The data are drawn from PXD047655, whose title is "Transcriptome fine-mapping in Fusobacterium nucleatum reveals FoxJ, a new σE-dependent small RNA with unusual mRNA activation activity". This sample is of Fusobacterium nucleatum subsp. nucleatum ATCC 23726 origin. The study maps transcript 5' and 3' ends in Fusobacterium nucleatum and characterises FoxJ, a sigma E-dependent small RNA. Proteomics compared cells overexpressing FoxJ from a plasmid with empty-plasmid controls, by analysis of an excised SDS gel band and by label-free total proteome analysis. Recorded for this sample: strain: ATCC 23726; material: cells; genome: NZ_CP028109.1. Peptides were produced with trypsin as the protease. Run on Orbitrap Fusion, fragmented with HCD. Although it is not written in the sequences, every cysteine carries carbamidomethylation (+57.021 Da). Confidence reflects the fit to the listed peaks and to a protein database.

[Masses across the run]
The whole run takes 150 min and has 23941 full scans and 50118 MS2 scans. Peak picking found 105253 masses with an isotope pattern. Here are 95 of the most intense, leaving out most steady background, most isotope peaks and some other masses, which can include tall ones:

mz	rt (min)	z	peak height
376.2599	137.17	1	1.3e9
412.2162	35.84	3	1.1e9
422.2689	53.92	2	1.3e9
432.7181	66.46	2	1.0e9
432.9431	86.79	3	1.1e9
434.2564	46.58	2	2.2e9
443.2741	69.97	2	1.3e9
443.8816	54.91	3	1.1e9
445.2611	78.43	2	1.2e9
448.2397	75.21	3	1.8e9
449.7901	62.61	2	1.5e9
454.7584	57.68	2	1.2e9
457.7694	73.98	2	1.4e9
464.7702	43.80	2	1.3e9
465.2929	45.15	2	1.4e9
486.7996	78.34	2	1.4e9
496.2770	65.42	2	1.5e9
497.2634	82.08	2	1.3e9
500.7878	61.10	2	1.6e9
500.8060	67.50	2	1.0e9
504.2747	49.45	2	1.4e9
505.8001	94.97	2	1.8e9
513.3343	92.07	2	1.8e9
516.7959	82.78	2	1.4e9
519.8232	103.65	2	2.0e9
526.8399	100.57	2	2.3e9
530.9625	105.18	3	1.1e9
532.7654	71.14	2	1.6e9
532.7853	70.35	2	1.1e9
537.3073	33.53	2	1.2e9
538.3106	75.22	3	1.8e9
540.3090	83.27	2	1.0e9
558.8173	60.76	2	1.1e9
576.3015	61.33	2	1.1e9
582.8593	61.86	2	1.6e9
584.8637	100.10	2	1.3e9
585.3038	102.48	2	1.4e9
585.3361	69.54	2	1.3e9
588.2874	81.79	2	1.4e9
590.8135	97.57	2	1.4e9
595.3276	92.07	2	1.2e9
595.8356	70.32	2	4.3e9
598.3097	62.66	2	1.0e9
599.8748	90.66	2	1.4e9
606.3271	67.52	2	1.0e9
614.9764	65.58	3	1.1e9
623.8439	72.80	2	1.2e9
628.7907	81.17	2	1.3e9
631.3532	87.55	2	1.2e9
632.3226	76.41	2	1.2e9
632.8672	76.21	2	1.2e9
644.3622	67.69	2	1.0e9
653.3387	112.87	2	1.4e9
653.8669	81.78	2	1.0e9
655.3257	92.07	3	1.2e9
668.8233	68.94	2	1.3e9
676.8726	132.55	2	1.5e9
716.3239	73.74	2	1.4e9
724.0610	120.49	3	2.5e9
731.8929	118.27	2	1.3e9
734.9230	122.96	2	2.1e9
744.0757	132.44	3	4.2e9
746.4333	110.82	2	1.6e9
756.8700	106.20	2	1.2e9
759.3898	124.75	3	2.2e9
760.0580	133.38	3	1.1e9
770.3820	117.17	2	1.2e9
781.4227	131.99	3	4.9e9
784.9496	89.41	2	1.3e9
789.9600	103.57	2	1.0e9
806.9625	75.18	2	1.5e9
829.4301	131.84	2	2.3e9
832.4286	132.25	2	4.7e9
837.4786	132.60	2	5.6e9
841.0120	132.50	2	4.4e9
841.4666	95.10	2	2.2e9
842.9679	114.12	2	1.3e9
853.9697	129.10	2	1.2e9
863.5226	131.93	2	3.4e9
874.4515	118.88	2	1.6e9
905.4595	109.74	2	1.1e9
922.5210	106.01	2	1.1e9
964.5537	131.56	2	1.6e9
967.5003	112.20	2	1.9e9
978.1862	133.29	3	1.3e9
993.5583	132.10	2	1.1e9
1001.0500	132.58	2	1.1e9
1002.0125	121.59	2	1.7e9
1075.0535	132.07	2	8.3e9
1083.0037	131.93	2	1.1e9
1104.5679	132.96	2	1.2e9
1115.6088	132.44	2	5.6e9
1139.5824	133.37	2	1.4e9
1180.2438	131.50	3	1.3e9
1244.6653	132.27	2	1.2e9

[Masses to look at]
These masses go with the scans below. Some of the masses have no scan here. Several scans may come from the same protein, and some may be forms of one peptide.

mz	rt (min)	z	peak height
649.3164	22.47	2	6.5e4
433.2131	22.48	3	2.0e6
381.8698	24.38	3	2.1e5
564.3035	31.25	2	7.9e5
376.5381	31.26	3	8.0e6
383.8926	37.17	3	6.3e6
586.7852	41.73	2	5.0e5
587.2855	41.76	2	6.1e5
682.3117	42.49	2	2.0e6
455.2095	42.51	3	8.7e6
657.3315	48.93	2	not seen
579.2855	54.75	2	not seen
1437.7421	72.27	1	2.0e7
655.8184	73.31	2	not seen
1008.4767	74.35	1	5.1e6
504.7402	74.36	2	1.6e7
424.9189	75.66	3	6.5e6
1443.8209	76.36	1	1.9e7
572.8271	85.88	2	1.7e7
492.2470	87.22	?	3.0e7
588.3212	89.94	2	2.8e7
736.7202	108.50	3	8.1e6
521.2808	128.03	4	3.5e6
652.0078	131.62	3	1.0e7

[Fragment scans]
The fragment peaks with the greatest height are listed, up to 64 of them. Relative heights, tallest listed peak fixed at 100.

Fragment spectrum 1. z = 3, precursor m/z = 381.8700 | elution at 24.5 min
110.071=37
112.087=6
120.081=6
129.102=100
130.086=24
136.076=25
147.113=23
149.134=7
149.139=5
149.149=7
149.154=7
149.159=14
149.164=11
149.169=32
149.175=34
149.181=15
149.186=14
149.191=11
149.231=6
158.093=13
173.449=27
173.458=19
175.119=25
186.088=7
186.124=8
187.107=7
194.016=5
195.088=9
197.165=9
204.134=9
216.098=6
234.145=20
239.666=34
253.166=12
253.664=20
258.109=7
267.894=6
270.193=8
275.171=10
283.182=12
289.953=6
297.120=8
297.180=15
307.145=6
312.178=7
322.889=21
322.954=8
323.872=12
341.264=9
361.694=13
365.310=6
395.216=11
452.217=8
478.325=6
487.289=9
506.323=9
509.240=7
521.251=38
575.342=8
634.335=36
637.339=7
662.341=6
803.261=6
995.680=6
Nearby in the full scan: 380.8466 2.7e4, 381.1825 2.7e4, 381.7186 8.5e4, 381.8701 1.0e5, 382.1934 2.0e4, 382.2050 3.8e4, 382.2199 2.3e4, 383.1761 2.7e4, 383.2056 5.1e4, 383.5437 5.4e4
Fragment matches: 147.11 y(1); 204.13 y(2); 275.17 y(3); 270.19 b(2); 506.32 b(4); 253.66 b(4)++; 297.18 b(5)++; 129.10 y(1)-H2O; 130.09 y(1)-NH3; 186.12 y(2)-H2O; 187.11 y(2)-NH3; 253.17 b(2)-NH3; 575.34 b(5)-H2O; 361.69 b(6)-H2O++; 341.26 a(3); 478.33 a(4); 258.11 int. EAG; 110.07 imm(H); 112.09 imm(R-NH3)
Top candidate: IRVHSM[+15.9949]EAGK - 99%
Protein: Adenylosuccinate lyase (purB, D5RBX9)

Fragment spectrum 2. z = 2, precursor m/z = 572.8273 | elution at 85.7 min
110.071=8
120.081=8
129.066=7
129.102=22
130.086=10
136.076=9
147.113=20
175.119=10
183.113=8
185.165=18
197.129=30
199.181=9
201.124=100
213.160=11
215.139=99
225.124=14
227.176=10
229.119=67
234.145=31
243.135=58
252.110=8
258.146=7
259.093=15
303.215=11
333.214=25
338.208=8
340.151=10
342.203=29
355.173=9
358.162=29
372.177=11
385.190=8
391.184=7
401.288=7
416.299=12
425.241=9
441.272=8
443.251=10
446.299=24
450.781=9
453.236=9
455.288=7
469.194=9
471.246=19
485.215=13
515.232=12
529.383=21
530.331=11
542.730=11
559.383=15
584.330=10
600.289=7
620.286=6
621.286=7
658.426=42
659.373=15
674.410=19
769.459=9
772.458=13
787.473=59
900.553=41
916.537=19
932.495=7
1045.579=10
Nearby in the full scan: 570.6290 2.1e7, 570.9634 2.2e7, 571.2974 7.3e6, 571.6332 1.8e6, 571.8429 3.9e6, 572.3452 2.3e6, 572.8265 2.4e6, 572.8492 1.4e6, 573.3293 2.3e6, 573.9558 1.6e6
Fragment matches: 147.11 y(1); 234.15 y(2); 333.21 y(3); 446.30 y(4); 559.38 y(5); 674.41 y(6); 916.54 y(8); 1045.58 y(9); 229.12 b(2); 358.16 b(3); 471.25 b(4); 129.10 y(1)-H2O; 130.09 y(1)-NH3; 340.15 b(3)-H2O; 453.24 b(4)-H2O; 201.12 a(2); 443.25 a(4); 342.20 int. LDI; 372.18 int. EEL; 441.27 int. DILV; 455.29 int. LDIL
Top candidate: VEELDILVSK - 99%
Protein: Adenylosuccinate lyase (purB, D5RBX9)

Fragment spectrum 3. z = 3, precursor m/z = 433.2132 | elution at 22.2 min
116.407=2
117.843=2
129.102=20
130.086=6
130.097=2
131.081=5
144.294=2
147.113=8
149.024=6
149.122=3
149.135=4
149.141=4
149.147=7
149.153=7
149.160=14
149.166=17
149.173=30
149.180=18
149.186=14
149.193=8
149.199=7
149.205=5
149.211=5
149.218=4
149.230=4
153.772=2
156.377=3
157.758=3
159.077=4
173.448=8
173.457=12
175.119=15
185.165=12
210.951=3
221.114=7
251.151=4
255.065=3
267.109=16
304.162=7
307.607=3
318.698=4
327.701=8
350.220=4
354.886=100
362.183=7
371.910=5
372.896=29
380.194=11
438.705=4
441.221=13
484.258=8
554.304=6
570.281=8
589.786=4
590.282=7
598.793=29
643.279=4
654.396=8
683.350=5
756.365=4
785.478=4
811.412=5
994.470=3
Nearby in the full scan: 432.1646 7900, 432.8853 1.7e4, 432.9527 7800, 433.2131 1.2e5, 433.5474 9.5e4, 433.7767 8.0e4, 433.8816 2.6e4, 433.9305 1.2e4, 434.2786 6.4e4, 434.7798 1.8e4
Fragment matches: 175.12 y(1); 304.16 y(2); 441.22 y(3); 221.11 y(3)++; 554.30 y(4); 683.35 y(5); 811.41 y(6); 484.26 y(7)++; 570.28 y(9)++; 598.79 y(10)++; 159.08 b(2); 994.47 b(9); 589.79 y(10)-H2O++; 590.28 y(10)-NH3++; 131.08 a(2); 362.18 int. ELH-H2O; 380.19 int. ELH
Top candidate: TGGDRQELHER - 99%
Protein: Adenylosuccinate lyase (purB, D5RBX9)

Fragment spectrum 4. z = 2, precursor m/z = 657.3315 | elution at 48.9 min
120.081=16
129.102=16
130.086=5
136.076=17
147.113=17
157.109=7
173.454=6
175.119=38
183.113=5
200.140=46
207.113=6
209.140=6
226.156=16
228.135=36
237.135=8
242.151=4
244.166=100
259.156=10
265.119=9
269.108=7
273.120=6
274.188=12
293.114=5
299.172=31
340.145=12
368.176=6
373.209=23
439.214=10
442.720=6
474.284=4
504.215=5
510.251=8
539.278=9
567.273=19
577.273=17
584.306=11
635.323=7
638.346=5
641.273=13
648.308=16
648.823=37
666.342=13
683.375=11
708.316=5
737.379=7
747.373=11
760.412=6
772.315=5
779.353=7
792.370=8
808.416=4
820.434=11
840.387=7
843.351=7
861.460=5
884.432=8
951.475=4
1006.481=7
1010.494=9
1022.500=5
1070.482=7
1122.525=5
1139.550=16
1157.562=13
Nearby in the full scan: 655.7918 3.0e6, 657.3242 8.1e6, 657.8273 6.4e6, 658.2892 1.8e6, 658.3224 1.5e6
Fragment matches: 175.12 y(1); 840.39 y(7); 1010.49 y(9); 1157.56 y(10); 474.28 b(4); 760.41 b(7); 861.46 b(8); 1139.55 b(10); 157.11 y(1)-H2O; 273.12 y(2)-NH3; 1122.53 b(10)-NH3; 648.82 parent-NH3++; 120.08 imm(F); 136.08 imm(Y)
Top candidate: RFAVTGQTYDR - 99%
Protein: Adenylosuccinate lyase (purB, D5RBX9)
Looks chimeric with: NIAMHVAAM[+15.9949]DPK, charge 2, m/z 657.32; its peaks: 147.11 y(1); 228.14 b(2); 244.17 y(2); 299.17 b(3); 567.27 b(5); 648.31 y(6); 666.34 b(6); 737.38 b(7); 747.37 y(7); 808.42 b(8); 884.43 y(8); 1070.48 b(10)

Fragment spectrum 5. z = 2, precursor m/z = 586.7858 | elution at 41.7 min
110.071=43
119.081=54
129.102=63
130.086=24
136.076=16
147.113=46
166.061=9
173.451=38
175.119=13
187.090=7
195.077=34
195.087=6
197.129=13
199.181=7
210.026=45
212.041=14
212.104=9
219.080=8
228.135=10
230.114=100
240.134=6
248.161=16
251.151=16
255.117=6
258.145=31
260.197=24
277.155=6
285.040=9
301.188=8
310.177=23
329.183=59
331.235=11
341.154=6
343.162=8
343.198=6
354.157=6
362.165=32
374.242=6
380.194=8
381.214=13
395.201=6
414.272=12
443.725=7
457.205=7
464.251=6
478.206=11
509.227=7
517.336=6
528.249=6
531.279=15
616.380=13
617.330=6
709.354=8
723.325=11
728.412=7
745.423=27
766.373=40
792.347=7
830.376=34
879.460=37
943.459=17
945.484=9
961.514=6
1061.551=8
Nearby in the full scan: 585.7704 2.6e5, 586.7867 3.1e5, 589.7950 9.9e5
Fragment matches: 147.11 y(1); 310.18 y(2); 381.21 y(3); 528.25 y(4); 830.38 y(8); 943.46 y(9); 230.11 b(2); 343.20 b(3); 129.10 y(1)-H2O; 130.09 y(1)-NH3; 464.25 y(4)-CH4SO; 709.35 y(7)-CH4SO; 766.37 y(8)-CH4SO; 879.46 y(9)-CH4SO; 212.10 b(2)-H2O; 240.13 int. IGS-H2O; 258.15 int. IGS; 136.08 imm(Y)
Top candidate: TQIGSSAM[+15.9949]AYK - 99%
Protein: Adenylosuccinate lyase (purB, D5RBX9)

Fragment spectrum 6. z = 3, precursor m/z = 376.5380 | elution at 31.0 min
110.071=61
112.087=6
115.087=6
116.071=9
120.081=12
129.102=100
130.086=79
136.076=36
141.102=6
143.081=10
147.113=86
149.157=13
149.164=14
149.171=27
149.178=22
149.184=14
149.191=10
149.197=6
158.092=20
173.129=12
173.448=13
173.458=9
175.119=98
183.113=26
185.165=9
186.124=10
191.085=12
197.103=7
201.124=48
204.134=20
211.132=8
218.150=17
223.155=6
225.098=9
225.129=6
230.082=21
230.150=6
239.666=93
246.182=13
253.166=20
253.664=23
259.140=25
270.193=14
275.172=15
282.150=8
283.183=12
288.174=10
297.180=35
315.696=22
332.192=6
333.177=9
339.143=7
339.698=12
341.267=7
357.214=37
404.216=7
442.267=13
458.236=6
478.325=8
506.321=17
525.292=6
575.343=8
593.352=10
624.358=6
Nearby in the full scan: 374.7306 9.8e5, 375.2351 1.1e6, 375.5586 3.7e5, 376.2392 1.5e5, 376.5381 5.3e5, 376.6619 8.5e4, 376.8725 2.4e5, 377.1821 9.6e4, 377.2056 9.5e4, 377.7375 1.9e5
Relative to scan 1, this peptide measures about 16.00 Da lighter. Shared peaks include that scan's b(2), b(4), b(4)++, b(5)++, y(1), y(2) and y(3).
Fragment matches: 147.11 y(1); 204.13 y(2); 275.17 y(3); 404.22 y(4); 270.19 b(2); 506.32 b(4); 253.66 b(4)++; 593.35 b(5); 297.18 b(5)++; 129.10 y(1)-H2O; 130.09 y(1)-NH3; 186.12 y(2)-H2O; 253.17 b(2)-NH3; 575.34 b(5)-H2O; 288.17 b(5)-H2O++; 341.27 a(3); 478.33 a(4); 110.07 imm(H); 112.09 imm(R-NH3)
Top candidate: IRVHSMEAGK - 99%
Protein: Adenylosuccinate lyase (purB, D5RBX9)

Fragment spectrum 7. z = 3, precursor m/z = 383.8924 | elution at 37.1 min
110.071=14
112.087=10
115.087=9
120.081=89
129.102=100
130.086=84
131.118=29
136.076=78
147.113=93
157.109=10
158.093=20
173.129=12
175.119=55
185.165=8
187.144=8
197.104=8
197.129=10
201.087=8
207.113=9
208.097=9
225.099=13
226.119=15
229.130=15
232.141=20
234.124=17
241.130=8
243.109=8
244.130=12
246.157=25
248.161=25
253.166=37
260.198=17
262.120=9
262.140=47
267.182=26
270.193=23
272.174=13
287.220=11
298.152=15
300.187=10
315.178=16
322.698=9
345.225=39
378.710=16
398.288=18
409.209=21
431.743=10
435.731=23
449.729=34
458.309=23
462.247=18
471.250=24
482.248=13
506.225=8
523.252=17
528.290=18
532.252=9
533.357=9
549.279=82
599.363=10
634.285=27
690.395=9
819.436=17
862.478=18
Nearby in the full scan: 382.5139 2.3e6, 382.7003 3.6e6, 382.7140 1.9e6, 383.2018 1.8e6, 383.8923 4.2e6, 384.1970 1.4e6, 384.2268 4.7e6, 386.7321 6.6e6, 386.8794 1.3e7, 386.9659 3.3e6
Fragment matches: 147.11 y(1); 260.20 y(2); 270.19 b(2); 398.29 b(3); 690.40 b(5); 819.44 b(6); 129.10 y(1)-H2O; 130.09 y(1)-NH3; 253.17 b(2)-NH3; 272.17 b(4)-H2O++; 112.09 imm(R-NH3); 136.08 imm(Y)
Top candidate: LRKYEEALK - 99%
Protein: Tetratricopeptide repeat protein (HMPREF0397_1750, D5REW5)

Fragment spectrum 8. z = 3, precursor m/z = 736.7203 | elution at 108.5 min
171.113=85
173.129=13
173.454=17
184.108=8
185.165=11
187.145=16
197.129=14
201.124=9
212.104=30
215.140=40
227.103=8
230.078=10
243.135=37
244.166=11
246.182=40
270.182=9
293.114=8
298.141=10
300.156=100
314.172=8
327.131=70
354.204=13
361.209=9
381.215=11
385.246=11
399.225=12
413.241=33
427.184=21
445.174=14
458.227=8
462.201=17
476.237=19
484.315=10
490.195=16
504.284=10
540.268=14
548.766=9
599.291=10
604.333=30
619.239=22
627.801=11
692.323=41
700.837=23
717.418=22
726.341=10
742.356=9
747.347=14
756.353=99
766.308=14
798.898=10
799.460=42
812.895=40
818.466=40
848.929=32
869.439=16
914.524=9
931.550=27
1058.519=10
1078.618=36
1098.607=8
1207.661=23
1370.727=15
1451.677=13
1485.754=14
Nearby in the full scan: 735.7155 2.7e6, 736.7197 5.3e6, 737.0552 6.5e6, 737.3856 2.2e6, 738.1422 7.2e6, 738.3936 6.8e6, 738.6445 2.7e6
Fragment matches: 246.18 y(2); 361.21 y(3); 476.24 y(4); 604.33 y(5); 717.42 y(6); 818.47 y(7); 931.55 y(8); 1078.62 y(9); 1207.66 y(10); 1370.73 y(11); 1485.75 y(12); 848.93 y(14)++; 171.11 b(2); 300.16 b(3); 413.24 b(4); 458.23 y(4)-H2O; 914.52 y(8)-NH3; 385.25 a(4); 327.13 int. PND; 490.20 int. PNDY; 619.24 int. PNDYE; 766.31 int. PNDYEF
Top candidate: GLELVPNDYEFLTLKDDVK - 99%
Protein: Tetratricopeptide repeat protein (HMPREF0397_1750, D5REW5)

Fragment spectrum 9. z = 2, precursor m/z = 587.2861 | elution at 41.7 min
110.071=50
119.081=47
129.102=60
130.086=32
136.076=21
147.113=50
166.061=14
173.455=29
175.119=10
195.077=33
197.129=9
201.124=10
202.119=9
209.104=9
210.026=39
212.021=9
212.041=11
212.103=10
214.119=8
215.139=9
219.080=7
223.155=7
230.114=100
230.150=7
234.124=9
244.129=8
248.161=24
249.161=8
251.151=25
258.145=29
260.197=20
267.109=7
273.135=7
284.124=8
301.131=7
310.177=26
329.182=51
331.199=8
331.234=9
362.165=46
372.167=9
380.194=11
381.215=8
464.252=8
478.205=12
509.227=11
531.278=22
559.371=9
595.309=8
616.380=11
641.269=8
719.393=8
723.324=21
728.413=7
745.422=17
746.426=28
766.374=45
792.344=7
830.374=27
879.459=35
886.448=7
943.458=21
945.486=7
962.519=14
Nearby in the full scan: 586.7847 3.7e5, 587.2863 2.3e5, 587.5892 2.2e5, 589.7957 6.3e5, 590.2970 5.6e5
Fragment matches: 147.11 y(1); 310.18 y(2); 381.22 y(3); 830.37 y(8); 943.46 y(9); 230.11 b(2); 129.10 y(1)-H2O; 130.09 y(1)-NH3; 464.25 y(4)-CH4SO; 766.37 y(8)-CH4SO; 879.46 y(9)-CH4SO; 212.10 b(2)-H2O; 202.12 a(2); 258.15 int. IGS; 136.08 imm(Y)
Top candidate: TQIGSSAM[+15.9949]AYK as its M+1 isotope - 99%
Protein: Adenylosuccinate lyase (purB, D5RBX9)

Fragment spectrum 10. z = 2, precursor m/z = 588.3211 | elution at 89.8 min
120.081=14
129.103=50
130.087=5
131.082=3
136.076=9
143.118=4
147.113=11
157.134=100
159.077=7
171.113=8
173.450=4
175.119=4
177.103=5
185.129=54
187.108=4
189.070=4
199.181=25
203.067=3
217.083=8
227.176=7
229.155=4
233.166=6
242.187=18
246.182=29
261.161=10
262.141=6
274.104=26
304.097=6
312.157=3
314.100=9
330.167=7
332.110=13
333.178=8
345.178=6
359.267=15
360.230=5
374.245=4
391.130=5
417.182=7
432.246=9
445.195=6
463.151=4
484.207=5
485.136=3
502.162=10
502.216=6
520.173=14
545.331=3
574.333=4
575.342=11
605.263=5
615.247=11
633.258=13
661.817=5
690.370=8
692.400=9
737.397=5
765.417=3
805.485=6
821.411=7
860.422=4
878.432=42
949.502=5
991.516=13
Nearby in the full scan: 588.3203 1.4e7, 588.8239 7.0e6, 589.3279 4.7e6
Fragment matches: 246.18 y(2); 359.27 y(3); 575.34 y(5); 690.37 y(6); 821.41 y(7); 878.43 y(8); 991.52 y(9); 185.13 b(2); 229.16 y(2)-NH3; 860.42 y(8)-H2O; 157.13 a(2); 304.10 int. GMD; 312.16 int. SEL-H2O; 314.10 int. DSE-H2O; 330.17 int. SEL; 332.11 int. DSE; 391.13 int. GMDS; 417.18 int. IGMD; 445.20 int. DSEL; 463.15 int. MDSE
Top candidate: ALIGMDSELKV - 99%
Protein: Adenylosuccinate lyase (purB, D5RBX9)

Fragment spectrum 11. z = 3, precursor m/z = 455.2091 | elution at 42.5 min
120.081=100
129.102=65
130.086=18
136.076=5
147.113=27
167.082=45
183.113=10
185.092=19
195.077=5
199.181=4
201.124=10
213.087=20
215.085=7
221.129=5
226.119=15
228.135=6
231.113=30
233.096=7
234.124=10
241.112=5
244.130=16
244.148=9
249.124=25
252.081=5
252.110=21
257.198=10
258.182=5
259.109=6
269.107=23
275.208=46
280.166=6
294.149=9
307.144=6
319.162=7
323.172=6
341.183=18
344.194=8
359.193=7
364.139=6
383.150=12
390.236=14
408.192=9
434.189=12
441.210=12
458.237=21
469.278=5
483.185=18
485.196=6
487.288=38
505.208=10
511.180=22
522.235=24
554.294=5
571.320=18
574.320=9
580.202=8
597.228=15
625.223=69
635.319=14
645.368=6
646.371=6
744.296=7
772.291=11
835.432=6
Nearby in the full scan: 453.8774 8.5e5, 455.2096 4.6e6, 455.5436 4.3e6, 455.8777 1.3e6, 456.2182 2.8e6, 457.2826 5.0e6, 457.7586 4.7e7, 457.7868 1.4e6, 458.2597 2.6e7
Fragment matches: 147.11 y(1); 275.21 y(2); 390.24 y(3); 487.29 y(4); 244.15 y(4)++; 574.32 y(5); 835.43 y(7); 129.10 y(1)-H2O; 130.09 y(1)-NH3; 257.20 y(2)-H2O; 258.18 y(2)-NH3; 469.28 y(4)-H2O; 511.18 b(4)-H2O; 625.22 b(5)-H2O; 772.29 b(6)-H2O; 233.10 a(2); 364.14 a(3); 341.18 int. PDK; 383.15 int. MHN; 120.08 imm(F)
Top candidate: EMMHNFSPDKK - 99%
Protein: Adenylosuccinate lyase (purB, D5RBX9)

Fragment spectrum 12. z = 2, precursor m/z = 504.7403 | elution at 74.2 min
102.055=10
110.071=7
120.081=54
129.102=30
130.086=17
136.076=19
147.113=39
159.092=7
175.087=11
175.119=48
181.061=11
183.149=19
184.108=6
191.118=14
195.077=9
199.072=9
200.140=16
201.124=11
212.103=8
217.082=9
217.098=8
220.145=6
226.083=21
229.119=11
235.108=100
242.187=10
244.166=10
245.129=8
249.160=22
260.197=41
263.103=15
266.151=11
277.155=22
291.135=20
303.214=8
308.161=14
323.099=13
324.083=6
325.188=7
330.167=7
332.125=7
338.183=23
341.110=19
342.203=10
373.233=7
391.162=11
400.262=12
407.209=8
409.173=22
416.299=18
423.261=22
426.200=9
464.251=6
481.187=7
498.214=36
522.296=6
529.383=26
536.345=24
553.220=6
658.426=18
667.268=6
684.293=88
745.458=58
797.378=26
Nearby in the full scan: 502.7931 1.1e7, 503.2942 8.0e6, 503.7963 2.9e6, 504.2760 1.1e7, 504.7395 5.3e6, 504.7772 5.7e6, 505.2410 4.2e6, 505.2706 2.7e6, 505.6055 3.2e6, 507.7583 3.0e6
Fragment matches: 175.12 y(1); 338.18 y(2); 498.21 y(3); 684.29 y(4); 797.38 y(5); 212.10 b(2); 325.19 b(3); 481.19 y(3)-NH3; 667.27 y(4)-NH3; 195.08 b(2)-NH3; 308.16 b(3)-NH3; 184.11 a(2); 136.08 imm(Y); 159.09 imm(W)
Top candidate: NPIWCYR - 99%
Protein: Tetratricopeptide repeat protein (HMPREF0397_1750, D5REW5)

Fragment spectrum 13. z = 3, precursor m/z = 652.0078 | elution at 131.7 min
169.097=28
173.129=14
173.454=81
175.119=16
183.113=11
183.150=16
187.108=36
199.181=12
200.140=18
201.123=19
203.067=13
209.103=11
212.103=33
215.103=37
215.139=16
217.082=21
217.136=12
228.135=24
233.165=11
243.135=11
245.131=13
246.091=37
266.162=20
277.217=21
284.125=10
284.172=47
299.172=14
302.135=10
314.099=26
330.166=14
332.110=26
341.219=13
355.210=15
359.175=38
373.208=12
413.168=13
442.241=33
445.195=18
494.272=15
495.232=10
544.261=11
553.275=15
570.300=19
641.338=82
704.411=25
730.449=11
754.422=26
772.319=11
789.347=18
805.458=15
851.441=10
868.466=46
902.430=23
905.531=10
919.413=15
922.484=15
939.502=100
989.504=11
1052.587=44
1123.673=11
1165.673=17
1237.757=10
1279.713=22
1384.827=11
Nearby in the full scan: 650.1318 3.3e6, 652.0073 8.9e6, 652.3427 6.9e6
Fragment matches: 284.17 y(2); 355.21 y(3); 442.24 y(4); 570.30 y(5); 641.34 y(6); 754.42 y(7); 868.47 y(8); 939.50 y(9); 1052.59 y(10); 1165.67 y(11); 1279.71 y(12); 215.10 b(2); 302.14 b(3); 544.26 b(5); 789.35 b(7); 902.43 b(8); 266.16 y(2)-H2O; 553.28 y(5)-NH3; 851.44 y(8)-NH3; 922.48 y(9)-NH3; 284.13 b(3)-H2O; 413.17 b(4)-H2O; 772.32 b(7)-NH3; 187.11 a(2); 200.14 int. NL-CO; 203.07 int. DS; 209.10 int. AH; 215.14 int. EI-CO; 217.08 int. SE; 217.14 int. IM-CO; 228.14 int. NL; 243.14 int. EI; 245.13 int. IM; 246.09 int. MN; 299.17 int. LAN; 314.10 int. DSE-H2O; 330.17 int. SEI; 332.11 int. DSE; 341.22 int. NLL; 359.18 int. IMN; 445.20 int. DSEI
Top candidate: VDSEIMNLLANIAQSAHK - 99%
Protein: Adenylosuccinate lyase (purB, D5RBX9)

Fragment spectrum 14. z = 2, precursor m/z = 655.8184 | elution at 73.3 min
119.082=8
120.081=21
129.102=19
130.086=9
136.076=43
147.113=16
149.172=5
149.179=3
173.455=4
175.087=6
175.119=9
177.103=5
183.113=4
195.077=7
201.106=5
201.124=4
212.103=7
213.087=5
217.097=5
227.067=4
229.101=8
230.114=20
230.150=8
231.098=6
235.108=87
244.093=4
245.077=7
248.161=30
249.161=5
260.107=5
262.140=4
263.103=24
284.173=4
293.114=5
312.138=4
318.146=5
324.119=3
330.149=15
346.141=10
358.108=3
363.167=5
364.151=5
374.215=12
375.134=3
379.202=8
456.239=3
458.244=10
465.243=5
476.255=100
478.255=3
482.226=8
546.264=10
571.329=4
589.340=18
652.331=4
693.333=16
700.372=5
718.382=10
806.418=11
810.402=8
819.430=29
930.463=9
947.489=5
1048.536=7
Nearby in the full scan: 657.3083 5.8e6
Fragment matches: 147.11 y(1); 248.16 y(2); 379.20 y(3); 476.26 y(4); 589.34 y(5); 718.38 y(6); 819.43 y(7); 947.49 y(8); 1048.54 y(9); 263.10 b(2); 364.15 b(3); 129.10 y(1)-H2O; 130.09 y(1)-NH3; 230.15 y(2)-H2O; 458.24 y(4)-H2O; 571.33 y(5)-H2O; 700.37 y(6)-H2O; 930.46 y(8)-NH3; 465.24 y(8)-H2O++; 346.14 b(3)-H2O; 235.11 a(2); 201.11 int. PM-CO; 212.10 int. TQ-H2O; 213.09 int. TE-H2O; 229.10 int. PM; 230.11 int. TQ; 231.10 int. TE; 312.14 int. PMT-H2O; 330.15 int. PMT; 120.08 imm(F)
Top candidate: DFTQTELPMTK - 99%
Protein: Precorrin-6Y C5,15-methyltransferase (Decarboxylating), CbiT subunit (cbiT, D5RA06)
Looks chimeric with: EDMQLFGDAQR, charge 2, m/z 655.30; its peaks: 175.12 y(1); 245.08 b(2); 374.22 y(3); 546.26 y(5); 693.33 y(6); 806.42 y(7)

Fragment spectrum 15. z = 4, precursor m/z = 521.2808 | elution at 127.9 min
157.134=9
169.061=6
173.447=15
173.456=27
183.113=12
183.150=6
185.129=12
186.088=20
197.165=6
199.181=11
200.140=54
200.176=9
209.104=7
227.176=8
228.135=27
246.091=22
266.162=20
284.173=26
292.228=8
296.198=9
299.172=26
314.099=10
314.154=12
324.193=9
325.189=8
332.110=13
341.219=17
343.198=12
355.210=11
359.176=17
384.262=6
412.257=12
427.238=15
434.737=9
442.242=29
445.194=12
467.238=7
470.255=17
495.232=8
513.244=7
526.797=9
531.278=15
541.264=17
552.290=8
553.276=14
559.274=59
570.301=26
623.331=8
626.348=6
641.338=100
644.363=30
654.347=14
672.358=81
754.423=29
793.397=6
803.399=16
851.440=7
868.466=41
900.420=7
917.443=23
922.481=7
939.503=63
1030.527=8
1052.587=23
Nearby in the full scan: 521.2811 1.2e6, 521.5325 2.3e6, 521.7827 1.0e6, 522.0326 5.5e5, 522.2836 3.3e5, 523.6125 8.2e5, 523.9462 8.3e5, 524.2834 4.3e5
Against scan 13, the neutral mass is about 128.09 Da heavier. Shared peaks include that scan's y(3), y(4), y(5), y(6), y(7), y(8), y(9) and y(10). Shifted by that mass: that scan's b(2) to 343.20 (b(3) here), b(5) to 672.36 (b(6) here), b(7) to 917.44 (b(8) here), b(8) to 1030.53 (b(9) here).
Fragment matches: 284.17 y(2); 355.21 y(3); 442.24 y(4); 570.30 y(5); 641.34 y(6); 754.42 y(7); 868.47 y(8); 434.74 y(8)++; 939.50 y(9); 470.26 y(9)++; 1052.59 y(10); 526.80 y(10)++; 343.20 b(3); 559.27 b(5); 672.36 b(6); 803.40 b(7); 917.44 b(8); 1030.53 b(9); 266.16 y(2)-H2O; 552.29 y(5)-H2O; 553.28 y(5)-NH3; 623.33 y(6)-H2O; 851.44 y(8)-NH3; 922.48 y(9)-NH3; 325.19 b(3)-H2O; 541.26 b(5)-H2O; 654.35 b(6)-H2O; 900.42 b(8)-NH3; 200.18 a(2); 531.28 a(5); 644.36 a(6); 157.13 int. LA-CO; 185.13 int. LA; 186.09 int. AN; 199.18 int. LL-CO; 200.14 int. NL-CO; 209.10 int. AH; 227.18 int. LL; 228.14 int. NL; 246.09 int. MN; 299.17 int. LAN; 314.10 int. DSE-H2O; 332.11 int. DSE; 341.22 int. NLL; 359.18 int. IMN; 412.26 int. NLLA; 445.19 int. DSEI
Top candidate: KVDSEIMNLLANIAQSAHK - 99%
Protein: Adenylosuccinate lyase (purB, D5RBX9)

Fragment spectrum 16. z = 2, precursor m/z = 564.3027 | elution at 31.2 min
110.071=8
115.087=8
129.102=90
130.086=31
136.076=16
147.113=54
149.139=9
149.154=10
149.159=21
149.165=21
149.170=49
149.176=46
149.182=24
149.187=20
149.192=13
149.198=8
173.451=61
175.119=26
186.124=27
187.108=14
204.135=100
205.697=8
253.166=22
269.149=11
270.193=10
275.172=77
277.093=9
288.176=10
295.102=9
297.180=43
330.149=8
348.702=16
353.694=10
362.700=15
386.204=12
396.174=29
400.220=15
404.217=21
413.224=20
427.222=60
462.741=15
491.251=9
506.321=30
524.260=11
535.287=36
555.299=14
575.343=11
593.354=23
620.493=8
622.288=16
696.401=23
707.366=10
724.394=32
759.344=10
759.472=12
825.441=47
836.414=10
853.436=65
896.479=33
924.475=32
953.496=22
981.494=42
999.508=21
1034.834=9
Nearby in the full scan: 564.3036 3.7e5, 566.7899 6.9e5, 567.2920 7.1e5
Same neutral mass as scan 6, at another charge and at about the same time. Shared peaks include scan 6's b(2), b(4), b(5), b(5)++, y(1), y(2), y(3) and y(4).
Fragment matches: 147.11 y(1); 204.14 y(2); 275.17 y(3); 404.22 y(4); 622.29 y(6); 759.34 y(7); 270.19 b(2); 506.32 b(4); 593.35 b(5); 297.18 b(5)++; 724.39 b(6); 362.70 b(6)++; 853.44 b(7); 427.22 b(7)++; 924.48 b(8); 462.74 b(8)++; 981.49 b(9); 491.25 b(9)++; 129.10 y(1)-H2O; 130.09 y(1)-NH3; 186.12 y(2)-H2O; 187.11 y(2)-NH3; 386.20 y(4)-H2O; 253.17 b(2)-NH3; 575.34 b(5)-H2O; 288.18 b(5)-H2O++; 707.37 b(6)-NH3; 353.69 b(6)-H2O++; 836.41 b(7)-NH3; 696.40 a(6); 825.44 a(7); 896.48 a(8); 953.50 a(9); 555.30 parent-H2O++; 110.07 imm(H)
Top candidate: IRVHSMEAGK - 99%
Protein: Adenylosuccinate lyase (purB, D5RBX9)

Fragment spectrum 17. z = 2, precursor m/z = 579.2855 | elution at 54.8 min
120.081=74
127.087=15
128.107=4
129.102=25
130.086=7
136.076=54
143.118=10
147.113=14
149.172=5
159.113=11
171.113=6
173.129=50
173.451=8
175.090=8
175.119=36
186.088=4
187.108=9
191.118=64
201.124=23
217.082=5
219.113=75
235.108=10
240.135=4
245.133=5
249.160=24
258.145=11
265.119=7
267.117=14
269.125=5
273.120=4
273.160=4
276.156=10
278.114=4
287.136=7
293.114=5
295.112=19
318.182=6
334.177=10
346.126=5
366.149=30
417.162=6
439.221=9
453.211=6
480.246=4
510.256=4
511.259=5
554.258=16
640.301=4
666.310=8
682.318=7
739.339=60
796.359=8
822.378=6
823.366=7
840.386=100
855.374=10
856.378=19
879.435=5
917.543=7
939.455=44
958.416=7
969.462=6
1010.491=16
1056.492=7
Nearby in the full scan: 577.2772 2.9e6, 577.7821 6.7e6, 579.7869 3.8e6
Against scan 4, this peptide measures about 156.09 Da lighter. Shared peaks include that scan's y(1), y(7) and y(9).
Fragment matches: 175.12 y(1); 453.21 y(3); 554.26 y(4); 682.32 y(5); 739.34 y(6); 840.39 y(7); 939.46 y(8); 1010.49 y(9); 219.11 b(2); 318.18 b(3); 273.12 y(2)-NH3; 822.38 y(7)-H2O; 823.37 y(7)-NH3; 191.12 a(2); 143.12 int. AV-CO; 171.11 int. AV; 173.13 int. VT-CO; 186.09 int. GQ; 201.12 int. VT; 240.14 int. VTG-H2O; 258.15 int. VTG; 265.12 int. TY; 269.13 int. TGQ-H2O; 287.14 int. TGQ; 120.08 imm(F); 136.08 imm(Y)
Top candidate: FAVTGQTYDR - 99%
Protein: Adenylosuccinate lyase (purB, D5RBX9)

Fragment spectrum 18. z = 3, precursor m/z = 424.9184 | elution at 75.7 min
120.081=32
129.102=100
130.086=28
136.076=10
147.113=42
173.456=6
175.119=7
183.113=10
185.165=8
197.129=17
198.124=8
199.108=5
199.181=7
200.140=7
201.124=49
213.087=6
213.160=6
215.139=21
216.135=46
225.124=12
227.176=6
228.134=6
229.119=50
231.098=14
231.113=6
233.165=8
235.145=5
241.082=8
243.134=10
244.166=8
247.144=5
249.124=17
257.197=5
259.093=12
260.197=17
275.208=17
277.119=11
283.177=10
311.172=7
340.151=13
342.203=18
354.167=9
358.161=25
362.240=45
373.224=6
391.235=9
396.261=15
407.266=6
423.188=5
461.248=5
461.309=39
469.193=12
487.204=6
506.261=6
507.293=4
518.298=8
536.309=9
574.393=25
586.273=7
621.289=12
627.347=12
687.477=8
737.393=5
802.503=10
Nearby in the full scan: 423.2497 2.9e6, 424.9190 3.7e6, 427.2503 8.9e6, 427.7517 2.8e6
Against scan 2, the neutral mass is about 128.09 Da heavier. The peaks in common include scan 2's b(2), b(3) and y(1). Shifted by that mass: that scan's y(2) to 362.24 (y(3) here), y(3) to 461.31 (y(4) here), y(4) to 574.39 (y(5) here), y(5) to 687.48 (y(6) here), y(6) to 802.50 (y(7) here).
Fragment matches: 147.11 y(1); 275.21 y(2); 362.24 y(3); 461.31 y(4); 574.39 y(5); 687.48 y(6); 802.50 y(7); 229.12 b(2); 358.16 b(3); 586.27 b(5); 129.10 y(1)-H2O; 130.09 y(1)-NH3; 257.20 y(2)-H2O; 340.15 b(3)-H2O; 201.12 a(2); 342.20 int. LDI; 487.20 int. EELD
Top candidate: VEELDILVSKK - 99%
Protein: Adenylosuccinate lyase (purB, D5RBX9)

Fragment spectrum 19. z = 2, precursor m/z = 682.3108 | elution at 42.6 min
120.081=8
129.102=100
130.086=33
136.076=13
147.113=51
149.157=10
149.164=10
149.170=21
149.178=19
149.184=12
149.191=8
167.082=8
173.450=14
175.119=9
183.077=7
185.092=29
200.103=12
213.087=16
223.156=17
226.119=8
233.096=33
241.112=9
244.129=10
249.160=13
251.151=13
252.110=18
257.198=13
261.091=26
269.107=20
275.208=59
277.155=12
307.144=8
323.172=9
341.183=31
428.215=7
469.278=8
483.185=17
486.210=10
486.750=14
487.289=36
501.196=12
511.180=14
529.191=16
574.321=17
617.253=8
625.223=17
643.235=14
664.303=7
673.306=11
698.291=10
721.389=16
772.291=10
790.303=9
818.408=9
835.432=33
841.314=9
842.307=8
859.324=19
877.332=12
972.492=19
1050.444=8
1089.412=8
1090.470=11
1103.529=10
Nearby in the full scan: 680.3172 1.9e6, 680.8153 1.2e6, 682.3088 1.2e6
Same neutral mass as scan 11, at another charge and at about the same time. Recurring here: that scan's y(1), y(2), y(4), y(5) and y(7).
Fragment matches: 147.11 y(1); 275.21 y(2); 487.29 y(4); 574.32 y(5); 721.39 y(6); 835.43 y(7); 972.49 y(8); 486.75 y(8)++; 1103.53 y(9); 261.09 b(2); 529.19 b(4); 643.24 b(5); 790.30 b(6); 877.33 b(7); 1089.41 b(9); 129.10 y(1)-H2O; 130.09 y(1)-NH3; 257.20 y(2)-H2O; 469.28 y(4)-H2O; 818.41 y(7)-NH3; 511.18 b(4)-H2O; 625.22 b(5)-H2O; 772.29 b(6)-H2O; 859.32 b(7)-H2O; 233.10 a(2); 501.20 a(4); 673.31 parent-H2O++; 167.08 int. SP-H2O; 185.09 int. SP; 213.09 int. PD; 241.11 int. MH-CO; 244.13 int. DK; 252.11 int. HN; 269.11 int. MH; 341.18 int. PDK; 428.22 int. SPDK; 486.21 int. HNFS; 120.08 imm(F)
Top candidate: EMMHNFSPDKK - 99%
Protein: Adenylosuccinate lyase (purB, D5RBX9)

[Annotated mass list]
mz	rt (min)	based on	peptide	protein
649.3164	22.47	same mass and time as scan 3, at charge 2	TGGDRQELHER	purB
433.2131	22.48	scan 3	TGGDRQELHER	purB
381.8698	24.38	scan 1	IRVHSM[+15.9949]EAGK	purB
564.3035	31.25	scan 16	IRVHSMEAGK	purB
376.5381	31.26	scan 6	IRVHSMEAGK	purB
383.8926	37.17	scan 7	LRKYEEALK	Tetratricopeptide repeat protein (D5REW5)
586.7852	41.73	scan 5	TQIGSSAM[+15.9949]AYK	purB
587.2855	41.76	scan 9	TQIGSSAM[+15.9949]AYK as its M+1 isotope	purB
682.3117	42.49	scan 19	EMMHNFSPDKK	purB
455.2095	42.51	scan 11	EMMHNFSPDKK	purB
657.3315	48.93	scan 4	RFAVTGQTYDR	purB
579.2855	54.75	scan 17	FAVTGQTYDR	purB
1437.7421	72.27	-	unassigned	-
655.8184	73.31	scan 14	DFTQTELPMTK	cbiT
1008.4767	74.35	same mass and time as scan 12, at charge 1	NPIWCYR	Tetratricopeptide repeat protein (D5REW5)
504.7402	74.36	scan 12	NPIWCYR	Tetratricopeptide repeat protein (D5REW5)
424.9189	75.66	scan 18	VEELDILVSKK	purB
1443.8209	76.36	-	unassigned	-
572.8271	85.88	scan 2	VEELDILVSK	purB
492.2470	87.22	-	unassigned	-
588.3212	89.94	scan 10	ALIGMDSELKV	purB
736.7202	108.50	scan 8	GLELVPNDYEFLTLKDDVK	Tetratricopeptide repeat protein (D5REW5)
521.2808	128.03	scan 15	KVDSEIMNLLANIAQSAHK	purB
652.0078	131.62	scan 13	VDSEIMNLLANIAQSAHK	purB

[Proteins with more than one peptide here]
- Scans 1, 2, 3, 4, 5, 6, 9, 10, 11, 13, 15, 16, 17, 18 and 19: 11 peptides of Adenylosuccinate lyase (purB, D5RBX9). These scans cover residues 18-28, 212-222, 228-257, 278-288, 385-405 and 467-477 of its 477 residues.
- Scans 7, 8 and 12: 3 peptides of Tetratricopeptide repeat protein (HMPREF0397_1750, D5REW5). These scans cover residues 79-85, 93-101 and 140-158 of its 205 residues.